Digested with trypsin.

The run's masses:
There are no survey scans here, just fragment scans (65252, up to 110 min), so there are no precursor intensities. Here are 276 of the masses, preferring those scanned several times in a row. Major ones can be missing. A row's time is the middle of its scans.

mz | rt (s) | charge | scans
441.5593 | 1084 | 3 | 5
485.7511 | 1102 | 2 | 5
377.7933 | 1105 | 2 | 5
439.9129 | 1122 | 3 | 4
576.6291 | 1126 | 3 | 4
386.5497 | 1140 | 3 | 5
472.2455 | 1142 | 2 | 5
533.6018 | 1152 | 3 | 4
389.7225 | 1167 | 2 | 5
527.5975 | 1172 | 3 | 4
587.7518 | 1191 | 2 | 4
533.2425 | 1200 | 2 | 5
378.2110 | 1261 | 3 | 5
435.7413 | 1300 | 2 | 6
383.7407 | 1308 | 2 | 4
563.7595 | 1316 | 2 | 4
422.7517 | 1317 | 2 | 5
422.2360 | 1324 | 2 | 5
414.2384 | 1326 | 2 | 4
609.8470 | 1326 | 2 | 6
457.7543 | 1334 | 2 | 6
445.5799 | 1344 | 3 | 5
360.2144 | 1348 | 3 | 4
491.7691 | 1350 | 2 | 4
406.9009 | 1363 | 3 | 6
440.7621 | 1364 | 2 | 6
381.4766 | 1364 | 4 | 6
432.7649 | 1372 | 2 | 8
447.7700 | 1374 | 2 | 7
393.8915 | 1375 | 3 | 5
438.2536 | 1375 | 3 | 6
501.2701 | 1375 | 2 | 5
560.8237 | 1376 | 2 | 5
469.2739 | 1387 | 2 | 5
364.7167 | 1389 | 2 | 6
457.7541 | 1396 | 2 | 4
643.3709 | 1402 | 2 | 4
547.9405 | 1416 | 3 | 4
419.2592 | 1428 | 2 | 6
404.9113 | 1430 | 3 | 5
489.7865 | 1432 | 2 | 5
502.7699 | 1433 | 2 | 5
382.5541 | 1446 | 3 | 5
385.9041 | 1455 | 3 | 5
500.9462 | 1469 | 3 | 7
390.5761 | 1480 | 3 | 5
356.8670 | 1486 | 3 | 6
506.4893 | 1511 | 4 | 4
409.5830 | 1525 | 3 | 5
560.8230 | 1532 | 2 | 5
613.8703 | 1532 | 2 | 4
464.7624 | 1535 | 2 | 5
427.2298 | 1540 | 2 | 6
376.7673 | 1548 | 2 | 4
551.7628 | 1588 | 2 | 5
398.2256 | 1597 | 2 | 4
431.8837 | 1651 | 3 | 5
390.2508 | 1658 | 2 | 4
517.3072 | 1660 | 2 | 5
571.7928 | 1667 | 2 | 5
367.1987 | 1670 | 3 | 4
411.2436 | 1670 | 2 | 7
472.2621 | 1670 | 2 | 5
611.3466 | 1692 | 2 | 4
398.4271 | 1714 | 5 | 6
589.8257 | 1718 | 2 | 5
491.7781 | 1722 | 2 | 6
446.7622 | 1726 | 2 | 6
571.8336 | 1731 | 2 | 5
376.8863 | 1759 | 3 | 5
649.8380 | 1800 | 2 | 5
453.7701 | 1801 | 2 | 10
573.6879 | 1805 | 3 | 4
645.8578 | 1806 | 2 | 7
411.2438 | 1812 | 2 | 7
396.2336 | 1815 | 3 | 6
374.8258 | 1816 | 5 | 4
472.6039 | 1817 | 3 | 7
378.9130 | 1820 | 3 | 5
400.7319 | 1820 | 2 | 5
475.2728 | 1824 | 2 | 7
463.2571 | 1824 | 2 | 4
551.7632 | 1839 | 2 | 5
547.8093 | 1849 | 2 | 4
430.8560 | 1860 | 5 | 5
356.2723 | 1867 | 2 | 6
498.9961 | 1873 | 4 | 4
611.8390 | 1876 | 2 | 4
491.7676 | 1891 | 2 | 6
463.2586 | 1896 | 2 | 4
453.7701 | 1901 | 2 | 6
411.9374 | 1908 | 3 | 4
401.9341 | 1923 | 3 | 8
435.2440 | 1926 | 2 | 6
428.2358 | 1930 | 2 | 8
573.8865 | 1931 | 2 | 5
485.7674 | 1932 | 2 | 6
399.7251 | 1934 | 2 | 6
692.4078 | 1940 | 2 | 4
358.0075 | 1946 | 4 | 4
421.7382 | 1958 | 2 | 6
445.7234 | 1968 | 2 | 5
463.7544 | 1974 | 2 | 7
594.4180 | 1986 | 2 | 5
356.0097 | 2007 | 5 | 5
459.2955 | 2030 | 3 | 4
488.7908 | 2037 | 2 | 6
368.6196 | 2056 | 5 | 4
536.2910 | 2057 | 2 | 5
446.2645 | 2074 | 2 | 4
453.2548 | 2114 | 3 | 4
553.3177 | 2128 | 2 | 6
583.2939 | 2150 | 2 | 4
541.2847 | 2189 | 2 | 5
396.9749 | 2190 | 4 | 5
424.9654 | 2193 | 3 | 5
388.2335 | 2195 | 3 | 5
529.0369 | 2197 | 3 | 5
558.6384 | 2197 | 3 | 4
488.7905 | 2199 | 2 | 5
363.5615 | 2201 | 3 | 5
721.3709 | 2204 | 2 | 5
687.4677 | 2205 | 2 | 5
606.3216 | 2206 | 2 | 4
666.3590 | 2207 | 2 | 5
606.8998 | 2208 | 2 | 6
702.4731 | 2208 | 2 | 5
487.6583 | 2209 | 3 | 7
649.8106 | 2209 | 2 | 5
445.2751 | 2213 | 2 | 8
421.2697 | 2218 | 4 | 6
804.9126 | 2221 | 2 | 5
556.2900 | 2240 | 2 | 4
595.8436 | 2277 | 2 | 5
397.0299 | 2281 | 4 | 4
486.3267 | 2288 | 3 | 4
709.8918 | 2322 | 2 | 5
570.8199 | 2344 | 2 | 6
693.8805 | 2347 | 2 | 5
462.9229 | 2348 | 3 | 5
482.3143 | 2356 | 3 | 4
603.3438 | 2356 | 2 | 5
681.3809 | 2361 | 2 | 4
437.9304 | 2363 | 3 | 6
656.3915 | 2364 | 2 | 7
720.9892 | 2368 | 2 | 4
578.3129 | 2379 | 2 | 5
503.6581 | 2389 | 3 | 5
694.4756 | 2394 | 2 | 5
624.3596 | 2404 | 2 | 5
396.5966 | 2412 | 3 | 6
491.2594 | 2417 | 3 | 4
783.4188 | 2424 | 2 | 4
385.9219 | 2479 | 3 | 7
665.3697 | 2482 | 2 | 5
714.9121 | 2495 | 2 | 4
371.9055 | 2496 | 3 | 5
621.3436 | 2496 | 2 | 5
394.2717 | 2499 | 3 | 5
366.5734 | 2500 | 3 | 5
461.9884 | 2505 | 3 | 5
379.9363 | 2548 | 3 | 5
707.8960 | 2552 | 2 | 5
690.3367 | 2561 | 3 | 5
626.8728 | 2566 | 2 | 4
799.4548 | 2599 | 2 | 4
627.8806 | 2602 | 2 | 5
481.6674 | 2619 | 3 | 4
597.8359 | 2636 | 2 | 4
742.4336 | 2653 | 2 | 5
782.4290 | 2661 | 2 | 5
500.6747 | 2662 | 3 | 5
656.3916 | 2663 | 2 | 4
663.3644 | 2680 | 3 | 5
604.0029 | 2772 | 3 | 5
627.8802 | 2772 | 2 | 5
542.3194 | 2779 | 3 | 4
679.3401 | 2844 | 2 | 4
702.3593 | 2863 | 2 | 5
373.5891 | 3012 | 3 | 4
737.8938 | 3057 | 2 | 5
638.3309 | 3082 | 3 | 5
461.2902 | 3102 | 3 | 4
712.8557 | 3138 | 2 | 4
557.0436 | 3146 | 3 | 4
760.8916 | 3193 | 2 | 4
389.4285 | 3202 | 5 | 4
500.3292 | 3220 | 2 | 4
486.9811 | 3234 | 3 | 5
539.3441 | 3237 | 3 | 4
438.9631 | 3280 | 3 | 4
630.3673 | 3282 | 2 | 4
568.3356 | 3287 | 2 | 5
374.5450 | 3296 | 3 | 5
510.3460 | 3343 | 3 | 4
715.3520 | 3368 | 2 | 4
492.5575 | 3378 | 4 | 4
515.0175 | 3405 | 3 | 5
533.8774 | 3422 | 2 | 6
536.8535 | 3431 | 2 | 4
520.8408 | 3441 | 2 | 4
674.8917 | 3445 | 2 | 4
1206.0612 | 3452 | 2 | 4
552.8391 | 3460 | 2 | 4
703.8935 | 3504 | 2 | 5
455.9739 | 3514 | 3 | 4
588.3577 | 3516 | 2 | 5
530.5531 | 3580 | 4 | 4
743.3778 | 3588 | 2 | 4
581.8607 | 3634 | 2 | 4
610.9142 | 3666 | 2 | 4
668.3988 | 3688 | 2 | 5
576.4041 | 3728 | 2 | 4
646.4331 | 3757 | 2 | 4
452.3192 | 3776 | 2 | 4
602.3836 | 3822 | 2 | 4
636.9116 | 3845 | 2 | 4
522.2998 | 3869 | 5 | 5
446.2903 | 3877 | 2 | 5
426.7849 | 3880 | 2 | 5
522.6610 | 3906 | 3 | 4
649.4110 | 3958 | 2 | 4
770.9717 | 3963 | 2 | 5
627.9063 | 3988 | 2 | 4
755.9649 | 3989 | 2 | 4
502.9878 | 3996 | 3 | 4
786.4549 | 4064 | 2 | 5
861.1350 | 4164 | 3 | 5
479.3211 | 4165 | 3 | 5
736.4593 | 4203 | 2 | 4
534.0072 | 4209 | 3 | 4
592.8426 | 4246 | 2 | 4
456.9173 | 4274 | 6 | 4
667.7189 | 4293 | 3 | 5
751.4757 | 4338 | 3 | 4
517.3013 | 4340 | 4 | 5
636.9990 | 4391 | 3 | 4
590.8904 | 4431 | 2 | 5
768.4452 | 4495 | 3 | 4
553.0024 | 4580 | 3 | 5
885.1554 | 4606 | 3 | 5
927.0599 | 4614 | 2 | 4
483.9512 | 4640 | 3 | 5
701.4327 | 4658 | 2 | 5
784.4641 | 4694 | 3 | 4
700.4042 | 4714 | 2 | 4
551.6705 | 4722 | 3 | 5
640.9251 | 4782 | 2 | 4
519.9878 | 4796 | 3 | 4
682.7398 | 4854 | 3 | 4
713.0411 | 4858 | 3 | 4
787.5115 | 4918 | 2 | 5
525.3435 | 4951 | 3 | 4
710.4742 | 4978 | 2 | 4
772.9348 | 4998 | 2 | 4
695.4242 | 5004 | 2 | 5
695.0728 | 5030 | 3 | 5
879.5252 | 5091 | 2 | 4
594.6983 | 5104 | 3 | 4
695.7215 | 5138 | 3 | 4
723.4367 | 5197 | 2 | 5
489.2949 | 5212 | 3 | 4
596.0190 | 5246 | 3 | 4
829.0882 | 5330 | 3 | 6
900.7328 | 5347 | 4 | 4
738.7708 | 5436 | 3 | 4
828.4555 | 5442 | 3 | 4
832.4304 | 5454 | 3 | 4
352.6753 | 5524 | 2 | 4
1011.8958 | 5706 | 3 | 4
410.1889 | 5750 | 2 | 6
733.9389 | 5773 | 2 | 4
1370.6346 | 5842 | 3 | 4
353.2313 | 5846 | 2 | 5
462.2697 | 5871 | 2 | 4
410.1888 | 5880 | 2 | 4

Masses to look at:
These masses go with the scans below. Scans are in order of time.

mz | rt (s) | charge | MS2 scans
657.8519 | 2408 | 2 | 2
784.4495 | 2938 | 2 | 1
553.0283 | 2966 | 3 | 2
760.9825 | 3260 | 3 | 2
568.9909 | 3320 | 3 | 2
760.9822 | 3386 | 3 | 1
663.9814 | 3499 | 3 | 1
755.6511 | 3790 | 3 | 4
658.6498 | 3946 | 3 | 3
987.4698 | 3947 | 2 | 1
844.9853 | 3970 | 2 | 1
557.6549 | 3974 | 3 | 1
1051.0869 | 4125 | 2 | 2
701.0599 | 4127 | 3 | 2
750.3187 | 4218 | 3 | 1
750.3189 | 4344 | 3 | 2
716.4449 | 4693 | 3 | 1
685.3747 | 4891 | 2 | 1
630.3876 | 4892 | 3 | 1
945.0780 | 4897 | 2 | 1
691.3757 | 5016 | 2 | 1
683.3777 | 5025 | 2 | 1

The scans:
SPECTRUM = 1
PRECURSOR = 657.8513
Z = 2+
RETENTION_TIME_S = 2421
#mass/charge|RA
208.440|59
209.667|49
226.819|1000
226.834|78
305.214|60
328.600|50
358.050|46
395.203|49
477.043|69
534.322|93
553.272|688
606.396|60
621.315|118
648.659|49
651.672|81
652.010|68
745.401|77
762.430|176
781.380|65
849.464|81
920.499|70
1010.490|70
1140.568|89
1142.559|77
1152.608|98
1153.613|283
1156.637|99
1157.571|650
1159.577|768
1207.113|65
Sequences that fit:
1. (tmtpro)-TQLDSAGYR | secure
Ion assignments: 395.203 [y3], 553.272 [y5], 781.380 [y7], 534.322 [b2], 762.430 [b4], 849.464 [b5], 920.499 [b6], 745.401 [b4-NH3], 305.214 [intact tag]

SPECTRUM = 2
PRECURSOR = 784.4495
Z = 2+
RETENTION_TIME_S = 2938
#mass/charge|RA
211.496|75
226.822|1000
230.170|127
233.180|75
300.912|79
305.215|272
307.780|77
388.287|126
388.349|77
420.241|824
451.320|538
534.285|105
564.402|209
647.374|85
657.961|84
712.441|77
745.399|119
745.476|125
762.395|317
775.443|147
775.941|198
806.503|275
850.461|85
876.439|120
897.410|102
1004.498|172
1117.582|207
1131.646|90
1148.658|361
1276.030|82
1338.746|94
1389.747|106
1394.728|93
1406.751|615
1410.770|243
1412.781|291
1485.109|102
Sequences that fit:
1. (tmtpro)-N(deam)NIDNQIK(tmtpro) | secure
Ion assignments: 451.320 [y1], 564.402 [y2], 806.503 [y4], 1148.658 [y7], 420.241 [b1], 534.285 [b2], 647.374 [b3], 762.395 [b4], 876.439 [b5], 1004.498 [b6], 1117.582 [b7], 775.443 [precursor-H2O^2+], 775.941 [precursor-NH3^2+], 305.215 [intact tag]

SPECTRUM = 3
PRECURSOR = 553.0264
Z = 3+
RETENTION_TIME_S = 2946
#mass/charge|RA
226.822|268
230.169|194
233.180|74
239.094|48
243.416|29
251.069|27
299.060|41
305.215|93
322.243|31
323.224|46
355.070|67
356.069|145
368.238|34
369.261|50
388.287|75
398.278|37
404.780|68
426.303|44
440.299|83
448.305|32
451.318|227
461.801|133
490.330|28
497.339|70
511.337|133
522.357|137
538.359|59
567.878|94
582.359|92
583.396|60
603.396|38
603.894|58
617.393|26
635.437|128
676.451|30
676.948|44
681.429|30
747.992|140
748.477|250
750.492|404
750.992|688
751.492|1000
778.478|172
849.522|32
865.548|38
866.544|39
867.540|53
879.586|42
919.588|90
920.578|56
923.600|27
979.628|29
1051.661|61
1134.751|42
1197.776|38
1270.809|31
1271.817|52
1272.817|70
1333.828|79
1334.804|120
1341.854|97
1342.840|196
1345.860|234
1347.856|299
Sequences that fit:
1. (tmtpro)-K(tmtpro)AAPVMK(tmtpro) | probable
Ion assignments: 451.318 [y1], 582.359 [y2], 681.429 [y3], 778.478 [y4], 849.522 [y5], 369.261 [b1^2+], 404.780 [b2^2+], 879.586 [b3], 440.299 [b3^2+], 538.359 [b5^2+], 305.215 [intact tag]

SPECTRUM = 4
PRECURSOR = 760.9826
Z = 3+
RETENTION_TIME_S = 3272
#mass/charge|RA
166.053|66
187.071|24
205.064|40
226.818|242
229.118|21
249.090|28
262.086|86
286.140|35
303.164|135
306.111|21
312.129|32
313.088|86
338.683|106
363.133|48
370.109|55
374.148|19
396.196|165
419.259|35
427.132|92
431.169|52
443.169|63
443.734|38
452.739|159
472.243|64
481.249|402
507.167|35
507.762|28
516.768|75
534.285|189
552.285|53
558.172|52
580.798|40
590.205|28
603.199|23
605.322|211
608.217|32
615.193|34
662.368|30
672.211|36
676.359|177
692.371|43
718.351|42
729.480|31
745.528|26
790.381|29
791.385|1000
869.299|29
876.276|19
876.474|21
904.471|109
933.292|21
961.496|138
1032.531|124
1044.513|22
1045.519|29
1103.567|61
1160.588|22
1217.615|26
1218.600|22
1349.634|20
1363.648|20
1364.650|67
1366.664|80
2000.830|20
Sequences that fit:
1. (tmtpro)-NDAADLGAAGGMGGM(ox)GGMGGM(diox)M | uncertain
2. (tmtpro)-NDAADLGAAGGMGGM(ox)GGMGGMM(diox) | outside chance
3. (tmtpro)-NDAADLGAAGGM(ox)GGMGGMGGM(diox)M | outside chance
The site of the modification is ambiguous.
Ion assignments, taking the likeliest candidate: 313.088 [y2], 370.109 [y3], 427.132 [y4], 558.172 [y5], 615.193 [y6], 672.211 [y7], 876.276 [y9], 933.292 [y10], 419.259 [b1], 534.285 [b2], 605.322 [b3], 676.359 [b4], 791.385 [b5], 904.471 [b6], 961.496 [b7], 1032.531 [b8], 1103.567 [b9], 1160.588 [b10], 1217.615 [b11], 869.299 [y10-CH4SO], 876.474 [a6], 187.071 [internal DA], 205.064 [internal GM(ox)], 229.118 [internal DL], 262.086 [internal GGM(ox)], 286.140 [internal DLG]

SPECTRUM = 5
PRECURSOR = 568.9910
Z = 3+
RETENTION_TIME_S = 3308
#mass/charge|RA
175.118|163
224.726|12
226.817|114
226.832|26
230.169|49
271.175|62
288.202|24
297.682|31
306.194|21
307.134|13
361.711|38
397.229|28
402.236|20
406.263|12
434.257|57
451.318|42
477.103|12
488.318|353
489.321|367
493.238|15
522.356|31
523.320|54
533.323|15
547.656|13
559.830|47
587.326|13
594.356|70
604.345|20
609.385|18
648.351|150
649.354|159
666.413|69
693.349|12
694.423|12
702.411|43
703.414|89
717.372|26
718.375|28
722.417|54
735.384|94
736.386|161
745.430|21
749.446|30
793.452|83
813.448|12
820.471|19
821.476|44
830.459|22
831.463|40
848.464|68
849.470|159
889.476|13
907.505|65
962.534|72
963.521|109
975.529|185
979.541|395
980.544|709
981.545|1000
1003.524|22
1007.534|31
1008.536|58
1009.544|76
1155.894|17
Sequences that fit:
1. (tmtpro)-FAAQAVM(ox)GSAK(tmtpro) | probable
Ion assignments: 451.318 [y1], 522.356 [y2], 609.385 [y3], 666.413 [y4], 813.448 [y5], 523.320 [b2], 594.356 [b3], 722.417 [b4], 793.452 [b5], 749.446 [y5-CH4SO], 694.423 [a4], 547.656 [precursor-CH4SO^3+]
Another precursor seems to contribute: (tmtpro)-EVDSIIR (2+), giving 175.118 [y1], 288.202 [y2], 488.318 [y4], 533.323 [b2], 648.351 [b3], 702.411 [y6], 735.384 [b4], 848.464 [b5]

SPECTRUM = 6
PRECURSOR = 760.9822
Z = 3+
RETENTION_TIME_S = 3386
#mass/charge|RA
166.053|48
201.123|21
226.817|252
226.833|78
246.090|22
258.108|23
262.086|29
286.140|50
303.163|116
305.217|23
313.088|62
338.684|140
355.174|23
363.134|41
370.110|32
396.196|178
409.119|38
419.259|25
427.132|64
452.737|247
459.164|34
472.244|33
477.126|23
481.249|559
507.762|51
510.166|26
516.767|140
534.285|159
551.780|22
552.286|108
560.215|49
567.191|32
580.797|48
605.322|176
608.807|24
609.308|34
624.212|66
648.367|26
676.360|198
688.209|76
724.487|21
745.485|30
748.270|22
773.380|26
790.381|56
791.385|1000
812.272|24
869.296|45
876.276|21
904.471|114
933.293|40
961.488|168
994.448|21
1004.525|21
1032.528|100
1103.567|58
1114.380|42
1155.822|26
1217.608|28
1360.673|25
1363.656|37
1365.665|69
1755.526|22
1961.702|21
Sequences that fit:
1. (tmtpro)-NDAADLGAAGGMGGMGGM(ox)GGM(diox)M | favoured
2. (tmtpro)-NDAADLGAAGGMGGMGGM(ox)GGMM(diox) | outside chance
3. (tmtpro)-NDAADLGAAGGMGGM(ox)GGMGGM(diox)M | outside chance
The site of the modification is ambiguous.
Ion assignments, taking the likeliest candidate: 313.088 [y2], 370.110 [y3], 427.132 [y4], 688.209 [y7], 876.276 [y9], 933.293 [y10], 419.259 [b1], 534.285 [b2], 605.322 [b3], 676.360 [b4], 791.385 [b5], 904.471 [b6], 961.488 [b7], 1032.528 [b8], 1103.567 [b9], 1217.608 [b11], 409.119 [y4-H2O], 510.166 [y5-CH4SO], 567.191 [y6-CH4SO], 624.212 [y7-CH4SO], 812.272 [y9-CH4SO], 869.296 [y10-CH4SO], 1114.380 [y13-CH4SO], 773.380 [b5-H2O], 648.367 [a4], 246.090 [internal GGM], 258.108 [internal DAA], 262.086 [internal GGM(ox)], 286.140 [internal DLG], 305.217 [intact tag]

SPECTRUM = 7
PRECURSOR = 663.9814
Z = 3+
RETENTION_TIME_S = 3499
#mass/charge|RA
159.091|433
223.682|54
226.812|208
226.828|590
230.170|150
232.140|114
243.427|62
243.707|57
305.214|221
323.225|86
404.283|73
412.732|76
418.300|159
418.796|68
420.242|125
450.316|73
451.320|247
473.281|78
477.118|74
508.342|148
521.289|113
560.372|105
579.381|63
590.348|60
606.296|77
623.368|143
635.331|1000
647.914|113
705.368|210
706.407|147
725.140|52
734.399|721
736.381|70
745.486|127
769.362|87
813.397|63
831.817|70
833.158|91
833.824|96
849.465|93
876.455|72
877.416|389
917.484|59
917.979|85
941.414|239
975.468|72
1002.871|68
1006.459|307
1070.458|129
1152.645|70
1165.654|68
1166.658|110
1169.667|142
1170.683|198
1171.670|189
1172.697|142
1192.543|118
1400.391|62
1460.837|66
Sequences that fit:
1. (tmtpro)-DTNVWEGDYQM(ox)VGR | secure
Ion assignments: 232.140 [y2], 606.296 [y5], 769.362 [y6], 941.414 [y8], 1070.458 [y9], 420.242 [b1], 521.289 [b2], 635.331 [b3], 734.399 [b4], 705.368 [y6-CH4SO], 877.416 [y8-CH4SO], 1006.459 [y9-CH4SO], 1192.543 [y10-CH4SO], 706.407 [a4], 159.091 [imm(W)], 305.214 [intact tag]

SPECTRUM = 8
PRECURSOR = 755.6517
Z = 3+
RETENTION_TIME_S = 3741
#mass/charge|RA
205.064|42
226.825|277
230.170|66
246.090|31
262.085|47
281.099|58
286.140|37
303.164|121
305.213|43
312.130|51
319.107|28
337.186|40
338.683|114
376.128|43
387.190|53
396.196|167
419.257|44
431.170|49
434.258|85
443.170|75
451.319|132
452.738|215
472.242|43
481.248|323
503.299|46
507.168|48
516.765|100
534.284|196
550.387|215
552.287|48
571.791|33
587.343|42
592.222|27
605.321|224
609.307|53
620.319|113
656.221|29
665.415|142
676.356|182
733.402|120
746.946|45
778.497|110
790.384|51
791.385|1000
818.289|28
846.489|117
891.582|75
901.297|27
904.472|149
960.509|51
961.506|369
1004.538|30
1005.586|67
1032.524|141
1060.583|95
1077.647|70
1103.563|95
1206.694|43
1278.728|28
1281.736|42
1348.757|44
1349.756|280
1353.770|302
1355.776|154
Sequences that fit:
1. (tmtpro)-NDAADLGAAGGM(ox)GGMGGM(ox)GGMM | uncertain
2. (tmtpro)-NDAADLGAAGGMGGM(ox)GGM(ox)GGMM | outside chance
3. (tmtpro)-NDAADLGAAGGM(ox)GGM(ox)GGMGGMM | outside chance
4. (tmtpro)-NDAADLGAAGGM(ox)GGMGGMGGM(ox)M | outside chance
The site of the modification is ambiguous.
Ion assignments, taking the likeliest candidate: 281.099 [y2], 656.221 [y7], 901.297 [y10], 419.257 [b1], 534.284 [b2], 605.321 [b3], 676.356 [b4], 791.385 [b5], 904.472 [b6], 1032.524 [b8], 1103.563 [b9], 592.222 [y7-CH4SO], 1004.538 [a8], 246.090 [internal GGM], 262.085 [internal GGM(ox)], 286.140 [internal DLG], 319.107 [internal GGM(ox)G], 305.213 [intact tag]
Another precursor seems to contribute: (tmtpro)-EGEIIDVK(tmtpro) (2+), giving 451.319 [y1], 550.387 [y2], 620.319 [b3], 665.415 [y3], 733.402 [b4], 778.497 [y4], 846.489 [b5], 891.582 [y5], 1060.583 [b7], 1077.647 [y7]

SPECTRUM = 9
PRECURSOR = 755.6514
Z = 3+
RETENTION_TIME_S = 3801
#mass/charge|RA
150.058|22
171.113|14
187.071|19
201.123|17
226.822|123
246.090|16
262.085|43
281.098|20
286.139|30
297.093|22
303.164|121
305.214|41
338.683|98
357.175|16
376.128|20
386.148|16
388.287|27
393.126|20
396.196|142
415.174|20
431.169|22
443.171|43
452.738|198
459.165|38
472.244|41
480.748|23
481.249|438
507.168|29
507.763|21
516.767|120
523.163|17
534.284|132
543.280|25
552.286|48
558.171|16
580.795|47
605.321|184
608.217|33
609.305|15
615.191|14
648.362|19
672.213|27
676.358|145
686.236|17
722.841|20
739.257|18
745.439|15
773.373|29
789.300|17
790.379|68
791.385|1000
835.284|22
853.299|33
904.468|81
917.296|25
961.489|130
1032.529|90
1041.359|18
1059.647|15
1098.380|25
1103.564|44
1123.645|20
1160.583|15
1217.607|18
Sequences that fit:
1. (tmtpro)-NDAADLGAAGGMGGMGGM(ox)GGM(ox)M | probable
2. (tmtpro)-NDAADLGAAGGMGGMGGM(ox)GGMM(ox) | outside chance
The site of the modification is ambiguous.
Ion assignments, taking the likeliest candidate: 150.058 [y1], 297.093 [y2], 558.171 [y5], 615.191 [y6], 672.213 [y7], 917.296 [y10], 534.284 [b2], 605.321 [b3], 676.358 [b4], 791.385 [b5], 904.468 [b6], 961.489 [b7], 1032.529 [b8], 1103.564 [b9], 1160.583 [b10], 1217.607 [b11], 393.126 [y4-H2O], 608.217 [y7-CH4SO], 739.257 [y8-CH4SO], 853.299 [y10-CH4SO], 1041.359 [y12-CH4SO], 1098.380 [y13-CH4SO], 773.373 [b5-H2O], 648.362 [a4], 171.113 [internal LG], 187.071 [internal DA], 246.090 [internal GGM], 262.085 [internal GGM(ox)], 286.139 [internal DLG], 357.175 [internal ADLG], 305.214 [intact tag]

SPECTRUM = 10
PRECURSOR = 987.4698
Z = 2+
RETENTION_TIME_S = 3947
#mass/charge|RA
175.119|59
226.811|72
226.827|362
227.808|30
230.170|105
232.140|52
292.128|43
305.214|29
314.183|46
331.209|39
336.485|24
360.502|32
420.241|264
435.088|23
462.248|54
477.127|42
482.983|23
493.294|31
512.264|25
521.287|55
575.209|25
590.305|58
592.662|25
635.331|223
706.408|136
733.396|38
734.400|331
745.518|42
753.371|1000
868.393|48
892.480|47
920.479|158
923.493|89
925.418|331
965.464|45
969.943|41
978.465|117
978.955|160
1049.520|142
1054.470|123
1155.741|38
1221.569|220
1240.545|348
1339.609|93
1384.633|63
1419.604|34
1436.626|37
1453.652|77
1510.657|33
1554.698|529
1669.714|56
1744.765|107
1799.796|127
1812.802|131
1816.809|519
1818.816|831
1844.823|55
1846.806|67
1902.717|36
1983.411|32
Relative to scan 7, this peptide measures about 16.00 Da lighter. The peaks in common include scan 7's b1, b2, b3, b4 and y2. Moved by the same mass: that scan's y5 to 590.305, y6 to 753.371, y8 to 925.418, y9 to 1054.470.
Sequences that fit:
1. (tmtpro)-DTNVWEGDYQMVGR | secure
Ion assignments: 175.119 [y1], 232.140 [y2], 331.209 [y3], 462.248 [y4], 590.305 [y5], 753.371 [y6], 868.393 [y7], 925.418 [y8], 1054.470 [y9], 1240.545 [y10], 1339.609 [y11], 1453.652 [y12], 1554.698 [y13], 420.241 [b1], 521.287 [b2], 635.331 [b3], 734.400 [b4], 920.479 [b5], 1049.520 [b6], 1221.569 [b8], 1384.633 [b9], 314.183 [y3-NH3], 1436.626 [y12-NH3], 493.294 [a2], 706.408 [a4], 892.480 [a5], 978.465 [precursor-H2O^2+], 978.955 [precursor-NH3^2+], 292.128 [internal YQ], 305.214 [intact tag]

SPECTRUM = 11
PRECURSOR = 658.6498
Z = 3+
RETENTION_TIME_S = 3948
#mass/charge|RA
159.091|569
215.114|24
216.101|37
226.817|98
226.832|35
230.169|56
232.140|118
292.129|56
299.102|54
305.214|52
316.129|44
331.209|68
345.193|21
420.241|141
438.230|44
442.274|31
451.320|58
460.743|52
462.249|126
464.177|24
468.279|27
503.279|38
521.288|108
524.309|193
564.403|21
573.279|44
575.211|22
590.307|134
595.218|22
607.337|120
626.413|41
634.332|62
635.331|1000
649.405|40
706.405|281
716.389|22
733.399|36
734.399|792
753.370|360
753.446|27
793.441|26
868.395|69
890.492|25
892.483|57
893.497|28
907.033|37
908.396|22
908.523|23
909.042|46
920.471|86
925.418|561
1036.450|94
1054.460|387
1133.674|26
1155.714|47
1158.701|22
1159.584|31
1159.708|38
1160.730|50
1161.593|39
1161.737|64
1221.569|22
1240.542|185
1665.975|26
The same neutral mass as scan 10, in a different charge state and at about the same time. The peaks in common include that scan's y3, y4, y5, y6, y7, y8, y9 and y10.
Sequences that fit:
1. (tmtpro)-DTNVWEGDYQMVGR | secure
Ion assignments: 232.140 [y2], 331.209 [y3], 462.249 [y4], 590.307 [y5], 753.370 [y6], 868.395 [y7], 925.418 [y8], 1054.460 [y9], 1240.542 [y10], 420.241 [b1], 521.288 [b2], 635.331 [b3], 734.399 [b4], 920.471 [b5], 1221.569 [b8], 215.114 [y2-NH3], 573.279 [y5-NH3], 908.396 [y8-NH3], 1036.450 [y9-H2O], 503.279 [b2-H2O], 716.389 [b4-H2O], 607.337 [a3], 706.405 [a4], 892.483 [a5], 292.129 [internal YQ], 316.129 [internal WE], 464.177 [internal GDYQ], 159.091 [imm(W)], 305.214 [intact tag]

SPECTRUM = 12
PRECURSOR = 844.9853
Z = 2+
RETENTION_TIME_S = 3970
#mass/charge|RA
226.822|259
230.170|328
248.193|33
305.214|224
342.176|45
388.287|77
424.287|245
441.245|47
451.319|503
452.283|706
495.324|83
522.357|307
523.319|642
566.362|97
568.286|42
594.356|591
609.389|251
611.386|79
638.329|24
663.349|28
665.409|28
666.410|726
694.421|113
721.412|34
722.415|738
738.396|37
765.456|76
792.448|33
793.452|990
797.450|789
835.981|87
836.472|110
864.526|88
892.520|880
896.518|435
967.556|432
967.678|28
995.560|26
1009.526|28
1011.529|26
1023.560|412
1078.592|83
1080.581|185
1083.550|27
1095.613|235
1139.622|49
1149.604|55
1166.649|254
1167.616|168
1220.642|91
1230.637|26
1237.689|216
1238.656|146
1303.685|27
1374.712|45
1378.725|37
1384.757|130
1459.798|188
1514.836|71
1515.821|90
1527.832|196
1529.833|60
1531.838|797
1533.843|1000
Against scan 5, the neutral mass is about 16.00 Da lighter. The peaks in common include scan 5's b2, b3, b4, b5, y1, y2, y3 and y4. Moved by the same mass: scan 5's y5 to 797.450.
Sequences that fit:
1. (tmtpro)-FAAQAVMGSAK(tmtpro) | secure
Ion assignments: 451.319 [y1], 522.357 [y2], 609.389 [y3], 666.410 [y4], 797.450 [y5], 896.518 [y6], 967.556 [y7], 1095.613 [y8], 1166.649 [y9], 1237.689 [y10], 452.283 [b1], 523.319 [b2], 594.356 [b3], 722.415 [b4], 793.452 [b5], 892.520 [b6], 1023.560 [b7], 1080.581 [b8], 1167.616 [b9], 1238.656 [b10], 1078.592 [y8-NH3], 1149.604 [b9-H2O], 1220.642 [b10-H2O], 424.287 [a1], 495.324 [a2], 566.362 [a3], 694.421 [a4], 765.456 [a5], 864.526 [a6], 995.560 [a7], 1139.622 [a9], 835.981 [precursor-H2O^2+], 836.472 [precursor-NH3^2+], 342.176 [internal AAQA], 305.214 [intact tag]

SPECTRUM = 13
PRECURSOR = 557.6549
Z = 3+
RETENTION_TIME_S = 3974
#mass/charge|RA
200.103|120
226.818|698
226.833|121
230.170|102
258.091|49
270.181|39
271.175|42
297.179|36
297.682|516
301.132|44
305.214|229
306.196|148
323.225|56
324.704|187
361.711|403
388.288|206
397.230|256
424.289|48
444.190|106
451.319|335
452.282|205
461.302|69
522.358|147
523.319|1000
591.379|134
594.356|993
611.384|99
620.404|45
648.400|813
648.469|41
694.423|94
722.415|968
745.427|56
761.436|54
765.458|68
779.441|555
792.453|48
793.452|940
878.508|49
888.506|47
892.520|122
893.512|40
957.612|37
Compared with scan 12, this peptide measures about 18.01 Da lighter. Recurring here: scan 12's b1, b2, b3, b4, b5, b6, y1 and y2. Moved by the same mass: that scan's y3 to 591.379, y4 to 648.400, y5 to 779.441, y6 to 878.508.
Sequences that fit:
1. (tmtpro)-FAAQAVMGS(-h2o)AK(tmtpro) | probable
Ion assignments: 451.319 [y1], 522.358 [y2], 591.379 [y3], 648.400 [y4], 324.704 [y4^2+], 779.441 [y5], 878.508 [y6], 452.282 [b1], 523.319 [b2], 594.356 [b3], 722.415 [b4], 793.452 [b5], 892.520 [b6], 761.436 [y5-H2O], 424.289 [a1], 694.423 [a4], 765.458 [a5], 200.103 [internal AQ], 258.091 [internal MGS(-h2o)], 305.214 [intact tag]

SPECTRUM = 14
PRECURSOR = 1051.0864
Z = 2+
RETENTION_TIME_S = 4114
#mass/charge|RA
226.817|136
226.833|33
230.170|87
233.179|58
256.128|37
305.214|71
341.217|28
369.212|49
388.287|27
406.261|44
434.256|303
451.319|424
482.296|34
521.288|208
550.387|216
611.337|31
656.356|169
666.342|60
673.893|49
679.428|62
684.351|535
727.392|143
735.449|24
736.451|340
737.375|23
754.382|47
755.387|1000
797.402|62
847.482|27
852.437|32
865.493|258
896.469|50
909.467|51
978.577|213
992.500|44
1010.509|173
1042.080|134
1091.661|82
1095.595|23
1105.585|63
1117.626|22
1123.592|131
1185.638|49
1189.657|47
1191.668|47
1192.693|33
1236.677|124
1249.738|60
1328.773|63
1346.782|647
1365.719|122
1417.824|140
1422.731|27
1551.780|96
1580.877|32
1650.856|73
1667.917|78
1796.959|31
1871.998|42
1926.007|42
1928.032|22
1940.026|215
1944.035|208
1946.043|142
Sequences that fit:
1. (tmtpro)-ESYAPGTIIEGEVK(tmtpro) | secure
Ion assignments: 451.319 [y1], 550.387 [y2], 679.428 [y3], 736.451 [y4], 865.493 [y5], 978.577 [y6], 1091.661 [y7], 1249.738 [y9], 1346.782 [y10], 673.893 [y10^2+], 1417.824 [y11], 1580.877 [y12], 1667.917 [y13], 434.256 [b1], 521.288 [b2], 684.351 [b3], 755.387 [b4], 852.437 [b5], 909.467 [b6], 1010.509 [b7], 1123.592 [b8], 1236.677 [b9], 1365.719 [b10], 1422.731 [b11], 1551.780 [b12], 1650.856 [b13], 847.482 [y5-H2O], 1328.773 [y10-H2O], 666.342 [b3-H2O], 737.375 [b4-H2O], 992.500 [b7-H2O], 1105.585 [b8-H2O], 406.261 [a1], 656.356 [a3], 727.392 [a4], 1095.595 [a8], 1042.080 [precursor-H2O^2+], 256.128 [internal PGT], 369.212 [internal PGTI], 482.296 [internal PGTII], 611.337 [internal PGTIIE], 305.214 [intact tag]

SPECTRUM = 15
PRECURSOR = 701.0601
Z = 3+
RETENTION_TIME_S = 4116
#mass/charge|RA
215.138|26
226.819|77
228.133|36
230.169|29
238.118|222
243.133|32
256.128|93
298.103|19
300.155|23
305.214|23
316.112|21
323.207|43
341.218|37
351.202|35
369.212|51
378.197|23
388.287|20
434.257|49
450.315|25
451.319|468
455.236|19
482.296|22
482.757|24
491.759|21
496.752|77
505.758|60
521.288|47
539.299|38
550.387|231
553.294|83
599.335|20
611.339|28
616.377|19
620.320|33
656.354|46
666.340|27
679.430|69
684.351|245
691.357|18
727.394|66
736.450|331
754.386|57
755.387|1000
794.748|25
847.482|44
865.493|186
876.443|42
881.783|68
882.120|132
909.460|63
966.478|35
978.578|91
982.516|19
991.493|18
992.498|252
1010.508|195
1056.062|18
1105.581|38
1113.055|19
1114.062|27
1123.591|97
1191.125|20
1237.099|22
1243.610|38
The same neutral mass as scan 14, in a different charge state and at about the same time. Shared peaks include scan 14's b7, b8, y1, y2, y3, y4, y5 and y6.
Sequences that fit:
1. (tmtpro)-ESYAPGTIIEGEVK(tmtpro) | secure
Ion assignments: 451.319 [y1], 550.387 [y2], 679.430 [y3], 736.450 [y4], 865.493 [y5], 978.578 [y6], 434.257 [b1], 521.288 [b2], 684.351 [b3], 755.387 [b4], 909.460 [b6], 1010.508 [b7], 1123.591 [b8], 847.482 [y5-H2O], 666.340 [b3-H2O], 992.498 [b7-H2O], 1105.581 [b8-H2O], 656.354 [a3], 727.394 [a4], 982.516 [a7], 215.138 [internal TI], 238.118 [internal PGT-H2O], 243.133 [internal IE], 256.128 [internal PGT], 298.103 [internal EGE-H2O], 300.155 [internal IEG], 316.112 [internal EGE], 369.212 [internal PGTI], 482.296 [internal PGTII], 611.339 [internal PGTIIE], 305.214 [intact tag]

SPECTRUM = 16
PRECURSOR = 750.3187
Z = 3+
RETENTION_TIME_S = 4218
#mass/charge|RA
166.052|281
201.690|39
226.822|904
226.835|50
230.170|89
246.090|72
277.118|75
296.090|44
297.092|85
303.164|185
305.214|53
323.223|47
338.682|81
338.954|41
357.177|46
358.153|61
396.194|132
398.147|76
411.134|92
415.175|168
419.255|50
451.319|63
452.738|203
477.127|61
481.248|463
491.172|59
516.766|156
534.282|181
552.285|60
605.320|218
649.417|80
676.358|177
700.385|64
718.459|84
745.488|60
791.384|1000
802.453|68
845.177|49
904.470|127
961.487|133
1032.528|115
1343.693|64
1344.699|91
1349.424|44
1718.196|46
Against scan 9, this peptide measures about 16.00 Da lighter. Recurring here: scan 9's b2, b3, b4, b5, b6, b7, b8 and y2.
Sequences that fit:
1. (tmtpro)-NDAADLGAAGGMGGMGGMGGMM(ox) | probable
2. (tmtpro)-NDAADLGAAGGMGGMGGMGGM(ox)M | outside chance
The site of the modification is ambiguous.
Ion assignments, taking the likeliest candidate: 166.052 [y1], 297.092 [y2], 411.134 [y4], 419.255 [b1], 534.282 [b2], 605.320 [b3], 676.358 [b4], 791.384 [b5], 904.470 [b6], 961.487 [b7], 1032.528 [b8], 246.090 [internal GGM], 357.177 [internal ADLG], 305.214 [intact tag]

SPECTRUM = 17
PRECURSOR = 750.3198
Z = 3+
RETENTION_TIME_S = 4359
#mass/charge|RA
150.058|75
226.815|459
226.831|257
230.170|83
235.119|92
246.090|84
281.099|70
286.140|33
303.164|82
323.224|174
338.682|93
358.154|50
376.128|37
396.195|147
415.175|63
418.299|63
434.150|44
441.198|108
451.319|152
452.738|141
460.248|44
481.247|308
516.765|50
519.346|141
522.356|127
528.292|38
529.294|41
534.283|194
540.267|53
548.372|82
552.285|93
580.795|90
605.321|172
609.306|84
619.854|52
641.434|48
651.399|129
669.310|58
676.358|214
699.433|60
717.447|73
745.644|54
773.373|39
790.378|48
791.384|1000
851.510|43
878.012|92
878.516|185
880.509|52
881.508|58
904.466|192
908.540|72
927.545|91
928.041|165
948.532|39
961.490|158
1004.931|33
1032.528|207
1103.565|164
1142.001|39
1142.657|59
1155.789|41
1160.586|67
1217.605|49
Sequences that fit:
1. (tmtpro)-NDAADLGAAGGMGGMGGM(ox)GGMM | outside chance
2. (tmtpro)-NDAADLGAAGGMGGM(ox)GGMGGMM | outside chance
3. (tmtpro)-NDAADLGAAGGM(ox)GGMGGMGGMM | outside chance
The site of the modification is ambiguous.
Ion assignments, taking the likeliest candidate: 150.058 [y1], 281.099 [y2], 534.283 [b2], 605.321 [b3], 676.358 [b4], 791.384 [b5], 904.466 [b6], 961.490 [b7], 1032.528 [b8], 1103.565 [b9], 1160.586 [b10], 1217.605 [b11], 773.373 [b5-H2O], 246.090 [internal GGM], 286.140 [internal DLG]

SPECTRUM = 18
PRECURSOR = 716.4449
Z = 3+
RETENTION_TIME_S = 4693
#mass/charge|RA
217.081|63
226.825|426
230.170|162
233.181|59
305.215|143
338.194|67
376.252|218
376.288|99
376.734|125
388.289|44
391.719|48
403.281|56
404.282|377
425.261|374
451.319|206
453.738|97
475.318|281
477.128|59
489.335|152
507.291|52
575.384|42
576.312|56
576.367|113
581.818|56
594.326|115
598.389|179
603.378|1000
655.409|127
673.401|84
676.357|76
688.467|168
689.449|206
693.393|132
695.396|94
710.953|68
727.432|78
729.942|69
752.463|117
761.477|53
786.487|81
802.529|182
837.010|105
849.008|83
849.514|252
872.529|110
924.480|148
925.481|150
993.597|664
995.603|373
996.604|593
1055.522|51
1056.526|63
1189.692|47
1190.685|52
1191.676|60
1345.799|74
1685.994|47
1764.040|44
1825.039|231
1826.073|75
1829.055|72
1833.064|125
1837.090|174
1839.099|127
Sequences that fit:
1. (tmtpro)-VATLLGEK(tmtpro)EFK(tmtpro) | secure
Ion assignments: 451.319 [y1], 598.389 [y2], 727.432 [y3], 1345.799 [y6], 673.401 [y6^2+], 729.942 [y7^2+], 786.487 [y8^2+], 837.010 [y9^2+], 872.529 [y10^2+], 404.282 [b1], 475.318 [b2], 576.367 [b3], 689.449 [b4], 802.529 [b5], 710.953 [b8^2+], 849.008 [b10^2+], 376.288 [a1], 305.215 [intact tag]
Another precursor seems to contribute: (tmtpro)-MASVSSGMQLPPGFK(tmtpro) (3+), giving 507.291 [b2], 594.326 [b3], 655.409 [y3], 693.393 [b4], 752.463 [y4], 849.514 [y5], 924.480 [b7], 1055.522 [b8]

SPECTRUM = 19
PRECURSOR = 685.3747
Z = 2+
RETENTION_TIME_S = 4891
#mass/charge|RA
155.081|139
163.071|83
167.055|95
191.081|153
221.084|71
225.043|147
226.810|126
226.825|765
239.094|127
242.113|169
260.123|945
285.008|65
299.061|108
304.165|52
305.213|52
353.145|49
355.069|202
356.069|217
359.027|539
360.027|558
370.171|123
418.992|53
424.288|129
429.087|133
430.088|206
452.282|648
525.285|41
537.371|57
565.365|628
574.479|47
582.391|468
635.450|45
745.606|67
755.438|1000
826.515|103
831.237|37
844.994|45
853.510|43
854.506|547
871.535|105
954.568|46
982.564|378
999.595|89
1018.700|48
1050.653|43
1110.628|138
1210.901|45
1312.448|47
Sequences that fit:
1. (tmtpro)-FIW(kyn)VQQPGS | probable
Ion assignments: 163.071 [y2], 260.123 [y3], 452.282 [b1], 565.365 [b2], 755.438 [b3], 854.506 [b4], 982.564 [b5], 1110.628 [b6], 242.113 [y3-H2O], 370.171 [y4-H2O], 424.288 [a1], 537.371 [a2], 826.515 [a4], 954.568 [a5], 155.081 [internal PG], 304.165 [internal IW(kyn)], 305.213 [intact tag]

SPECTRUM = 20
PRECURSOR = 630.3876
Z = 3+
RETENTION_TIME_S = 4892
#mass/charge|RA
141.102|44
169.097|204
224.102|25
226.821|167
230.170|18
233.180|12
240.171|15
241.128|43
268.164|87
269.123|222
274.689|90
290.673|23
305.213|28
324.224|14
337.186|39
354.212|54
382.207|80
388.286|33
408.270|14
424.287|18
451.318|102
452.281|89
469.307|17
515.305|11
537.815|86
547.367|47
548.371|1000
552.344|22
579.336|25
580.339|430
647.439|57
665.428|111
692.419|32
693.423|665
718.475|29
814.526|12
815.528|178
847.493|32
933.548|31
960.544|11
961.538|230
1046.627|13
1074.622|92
Sequences that fit:
1. (tmtpro)-FQIPGNIPAVPK(tmtpro) | secure
Ion assignments: 451.318 [y1], 548.371 [y2], 274.689 [y2^2+], 647.439 [y3], 324.224 [y3^2+], 718.475 [y4], 815.528 [y5], 408.270 [y5^2+], 452.281 [b1], 580.339 [b2], 693.423 [b3], 847.493 [b5], 961.538 [b6], 1074.622 [b7], 424.287 [a1], 552.344 [a2], 665.428 [a3], 933.548 [a6], 1046.627 [a7], 141.102 [internal PA-CO], 169.097 [internal PA], 268.164 [internal IPG], 269.123 [internal PGN], 382.207 [internal IPGN], 305.213 [intact tag]

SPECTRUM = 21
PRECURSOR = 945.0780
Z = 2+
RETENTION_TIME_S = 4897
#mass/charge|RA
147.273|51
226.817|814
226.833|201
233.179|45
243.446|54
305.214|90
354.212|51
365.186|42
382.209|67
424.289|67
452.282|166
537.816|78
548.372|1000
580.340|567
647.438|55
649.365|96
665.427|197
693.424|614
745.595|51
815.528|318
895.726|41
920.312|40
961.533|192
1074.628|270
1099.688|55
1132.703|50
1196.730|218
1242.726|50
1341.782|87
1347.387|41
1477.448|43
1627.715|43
The same neutral mass as scan 20, in a different charge state and at about the same time. Shared peaks include scan 20's b1, b2, b3, b6, b7, y2, y3 and y5.
Sequences that fit:
1. (tmtpro)-FQIPGNIPAVPK(tmtpro) | secure
Ion assignments: 548.372 [y2], 647.438 [y3], 815.528 [y5], 1196.730 [y9], 452.282 [b1], 580.340 [b2], 693.424 [b3], 961.533 [b6], 1074.628 [b7], 1341.782 [b10], 424.289 [a1], 665.427 [a3], 382.209 [internal IPGN], 305.214 [intact tag]

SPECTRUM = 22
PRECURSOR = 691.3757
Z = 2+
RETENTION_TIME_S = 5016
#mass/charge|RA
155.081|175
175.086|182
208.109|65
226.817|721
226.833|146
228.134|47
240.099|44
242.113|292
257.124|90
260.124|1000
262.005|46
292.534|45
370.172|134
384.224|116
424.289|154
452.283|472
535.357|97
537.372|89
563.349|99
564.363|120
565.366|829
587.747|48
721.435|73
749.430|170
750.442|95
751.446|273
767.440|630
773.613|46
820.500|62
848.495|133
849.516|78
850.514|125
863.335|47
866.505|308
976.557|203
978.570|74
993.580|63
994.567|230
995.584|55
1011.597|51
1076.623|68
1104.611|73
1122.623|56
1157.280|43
Compared with scan 19, the neutral mass is about 12.00 Da heavier. The peaks in common include that scan's b1, b2 and y3. Shifted by that mass: that scan's b3 to 767.440, b4 to 866.505, b5 to 994.567, b6 to 1122.623.
Sequences that fit:
1. (tmtpro)-FIW(ox)VQQPGS | favoured
Ion assignments: 260.124 [y3], 452.283 [b1], 565.366 [b2], 767.440 [b3], 866.505 [b4], 994.567 [b5], 1122.623 [b6], 242.113 [y3-H2O], 370.172 [y4-H2O], 749.430 [b3-H2O], 848.495 [b4-H2O], 976.557 [b5-H2O], 1104.611 [b6-H2O], 424.289 [a1], 537.372 [a2], 155.081 [internal PG], 228.134 [internal VQ], 257.124 [internal QQ]

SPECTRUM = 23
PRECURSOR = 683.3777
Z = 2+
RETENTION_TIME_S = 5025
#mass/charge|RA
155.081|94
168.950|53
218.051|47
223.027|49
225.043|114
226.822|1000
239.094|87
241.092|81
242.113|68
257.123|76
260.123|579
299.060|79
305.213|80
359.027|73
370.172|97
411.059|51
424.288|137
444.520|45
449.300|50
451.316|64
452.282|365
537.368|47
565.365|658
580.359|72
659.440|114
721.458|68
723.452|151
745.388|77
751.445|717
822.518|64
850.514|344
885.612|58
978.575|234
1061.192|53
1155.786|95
Relative to scan 19, this peptide measures about 3.99 Da lighter. Shared peaks include that scan's b1, b2 and y3. Moved by the same mass: scan 19's b3 to 751.445, b4 to 850.514, b5 to 978.575.
Sequences that fit:
1. (tmtpro)-FIWVQQPGS | secure
Ion assignments: 260.123 [y3], 452.282 [b1], 565.365 [b2], 751.445 [b3], 850.514 [b4], 978.575 [b5], 242.113 [y3-H2O], 370.172 [y4-H2O], 424.288 [a1], 537.368 [a2], 723.452 [a3], 822.518 [a4], 155.081 [internal PG], 257.123 [internal QQ], 305.213 [intact tag]

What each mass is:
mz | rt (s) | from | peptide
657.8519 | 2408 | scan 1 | (tmtpro)-TQLDSAGYR
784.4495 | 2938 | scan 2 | (tmtpro)-N(deam)NIDNQIK(tmtpro)
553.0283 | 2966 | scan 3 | (tmtpro)-K(tmtpro)AAPVMK(tmtpro)
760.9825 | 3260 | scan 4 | (tmtpro)-NDAADLGAAGGMGGM(ox)GGMGGM(diox)M (site uncertain)
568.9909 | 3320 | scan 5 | (tmtpro)-FAAQAVM(ox)GSAK(tmtpro)
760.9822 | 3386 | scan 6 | (tmtpro)-NDAADLGAAGGMGGMGGM(ox)GGM(diox)M (site uncertain)
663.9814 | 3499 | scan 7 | (tmtpro)-DTNVWEGDYQM(ox)VGR
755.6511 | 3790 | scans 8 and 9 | (tmtpro)-NDAADLGAAGGMGGMGGM(ox)GGM(ox)M (site uncertain)
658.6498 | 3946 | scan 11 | (tmtpro)-DTNVWEGDYQMVGR
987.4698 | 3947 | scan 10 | (tmtpro)-DTNVWEGDYQMVGR
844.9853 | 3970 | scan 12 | (tmtpro)-FAAQAVMGSAK(tmtpro)
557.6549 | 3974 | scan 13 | (tmtpro)-FAAQAVMGS(-h2o)AK(tmtpro)
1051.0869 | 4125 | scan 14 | (tmtpro)-ESYAPGTIIEGEVK(tmtpro)
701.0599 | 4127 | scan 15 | (tmtpro)-ESYAPGTIIEGEVK(tmtpro)
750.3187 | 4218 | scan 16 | (tmtpro)-NDAADLGAAGGMGGMGGMGGMM(ox) (site uncertain)
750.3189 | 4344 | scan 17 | (tmtpro)-NDAADLGAAGGMGGMGGM(ox)GGMM (site uncertain)
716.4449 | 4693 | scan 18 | (tmtpro)-VATLLGEK(tmtpro)EFK(tmtpro)
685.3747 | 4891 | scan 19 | (tmtpro)-FIW(kyn)VQQPGS
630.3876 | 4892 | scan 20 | (tmtpro)-FQIPGNIPAVPK(tmtpro)
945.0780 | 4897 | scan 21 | (tmtpro)-FQIPGNIPAVPK(tmtpro)
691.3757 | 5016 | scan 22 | (tmtpro)-FIW(ox)VQQPGS (uncertain)
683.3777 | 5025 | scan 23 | (tmtpro)-FIWVQQPGS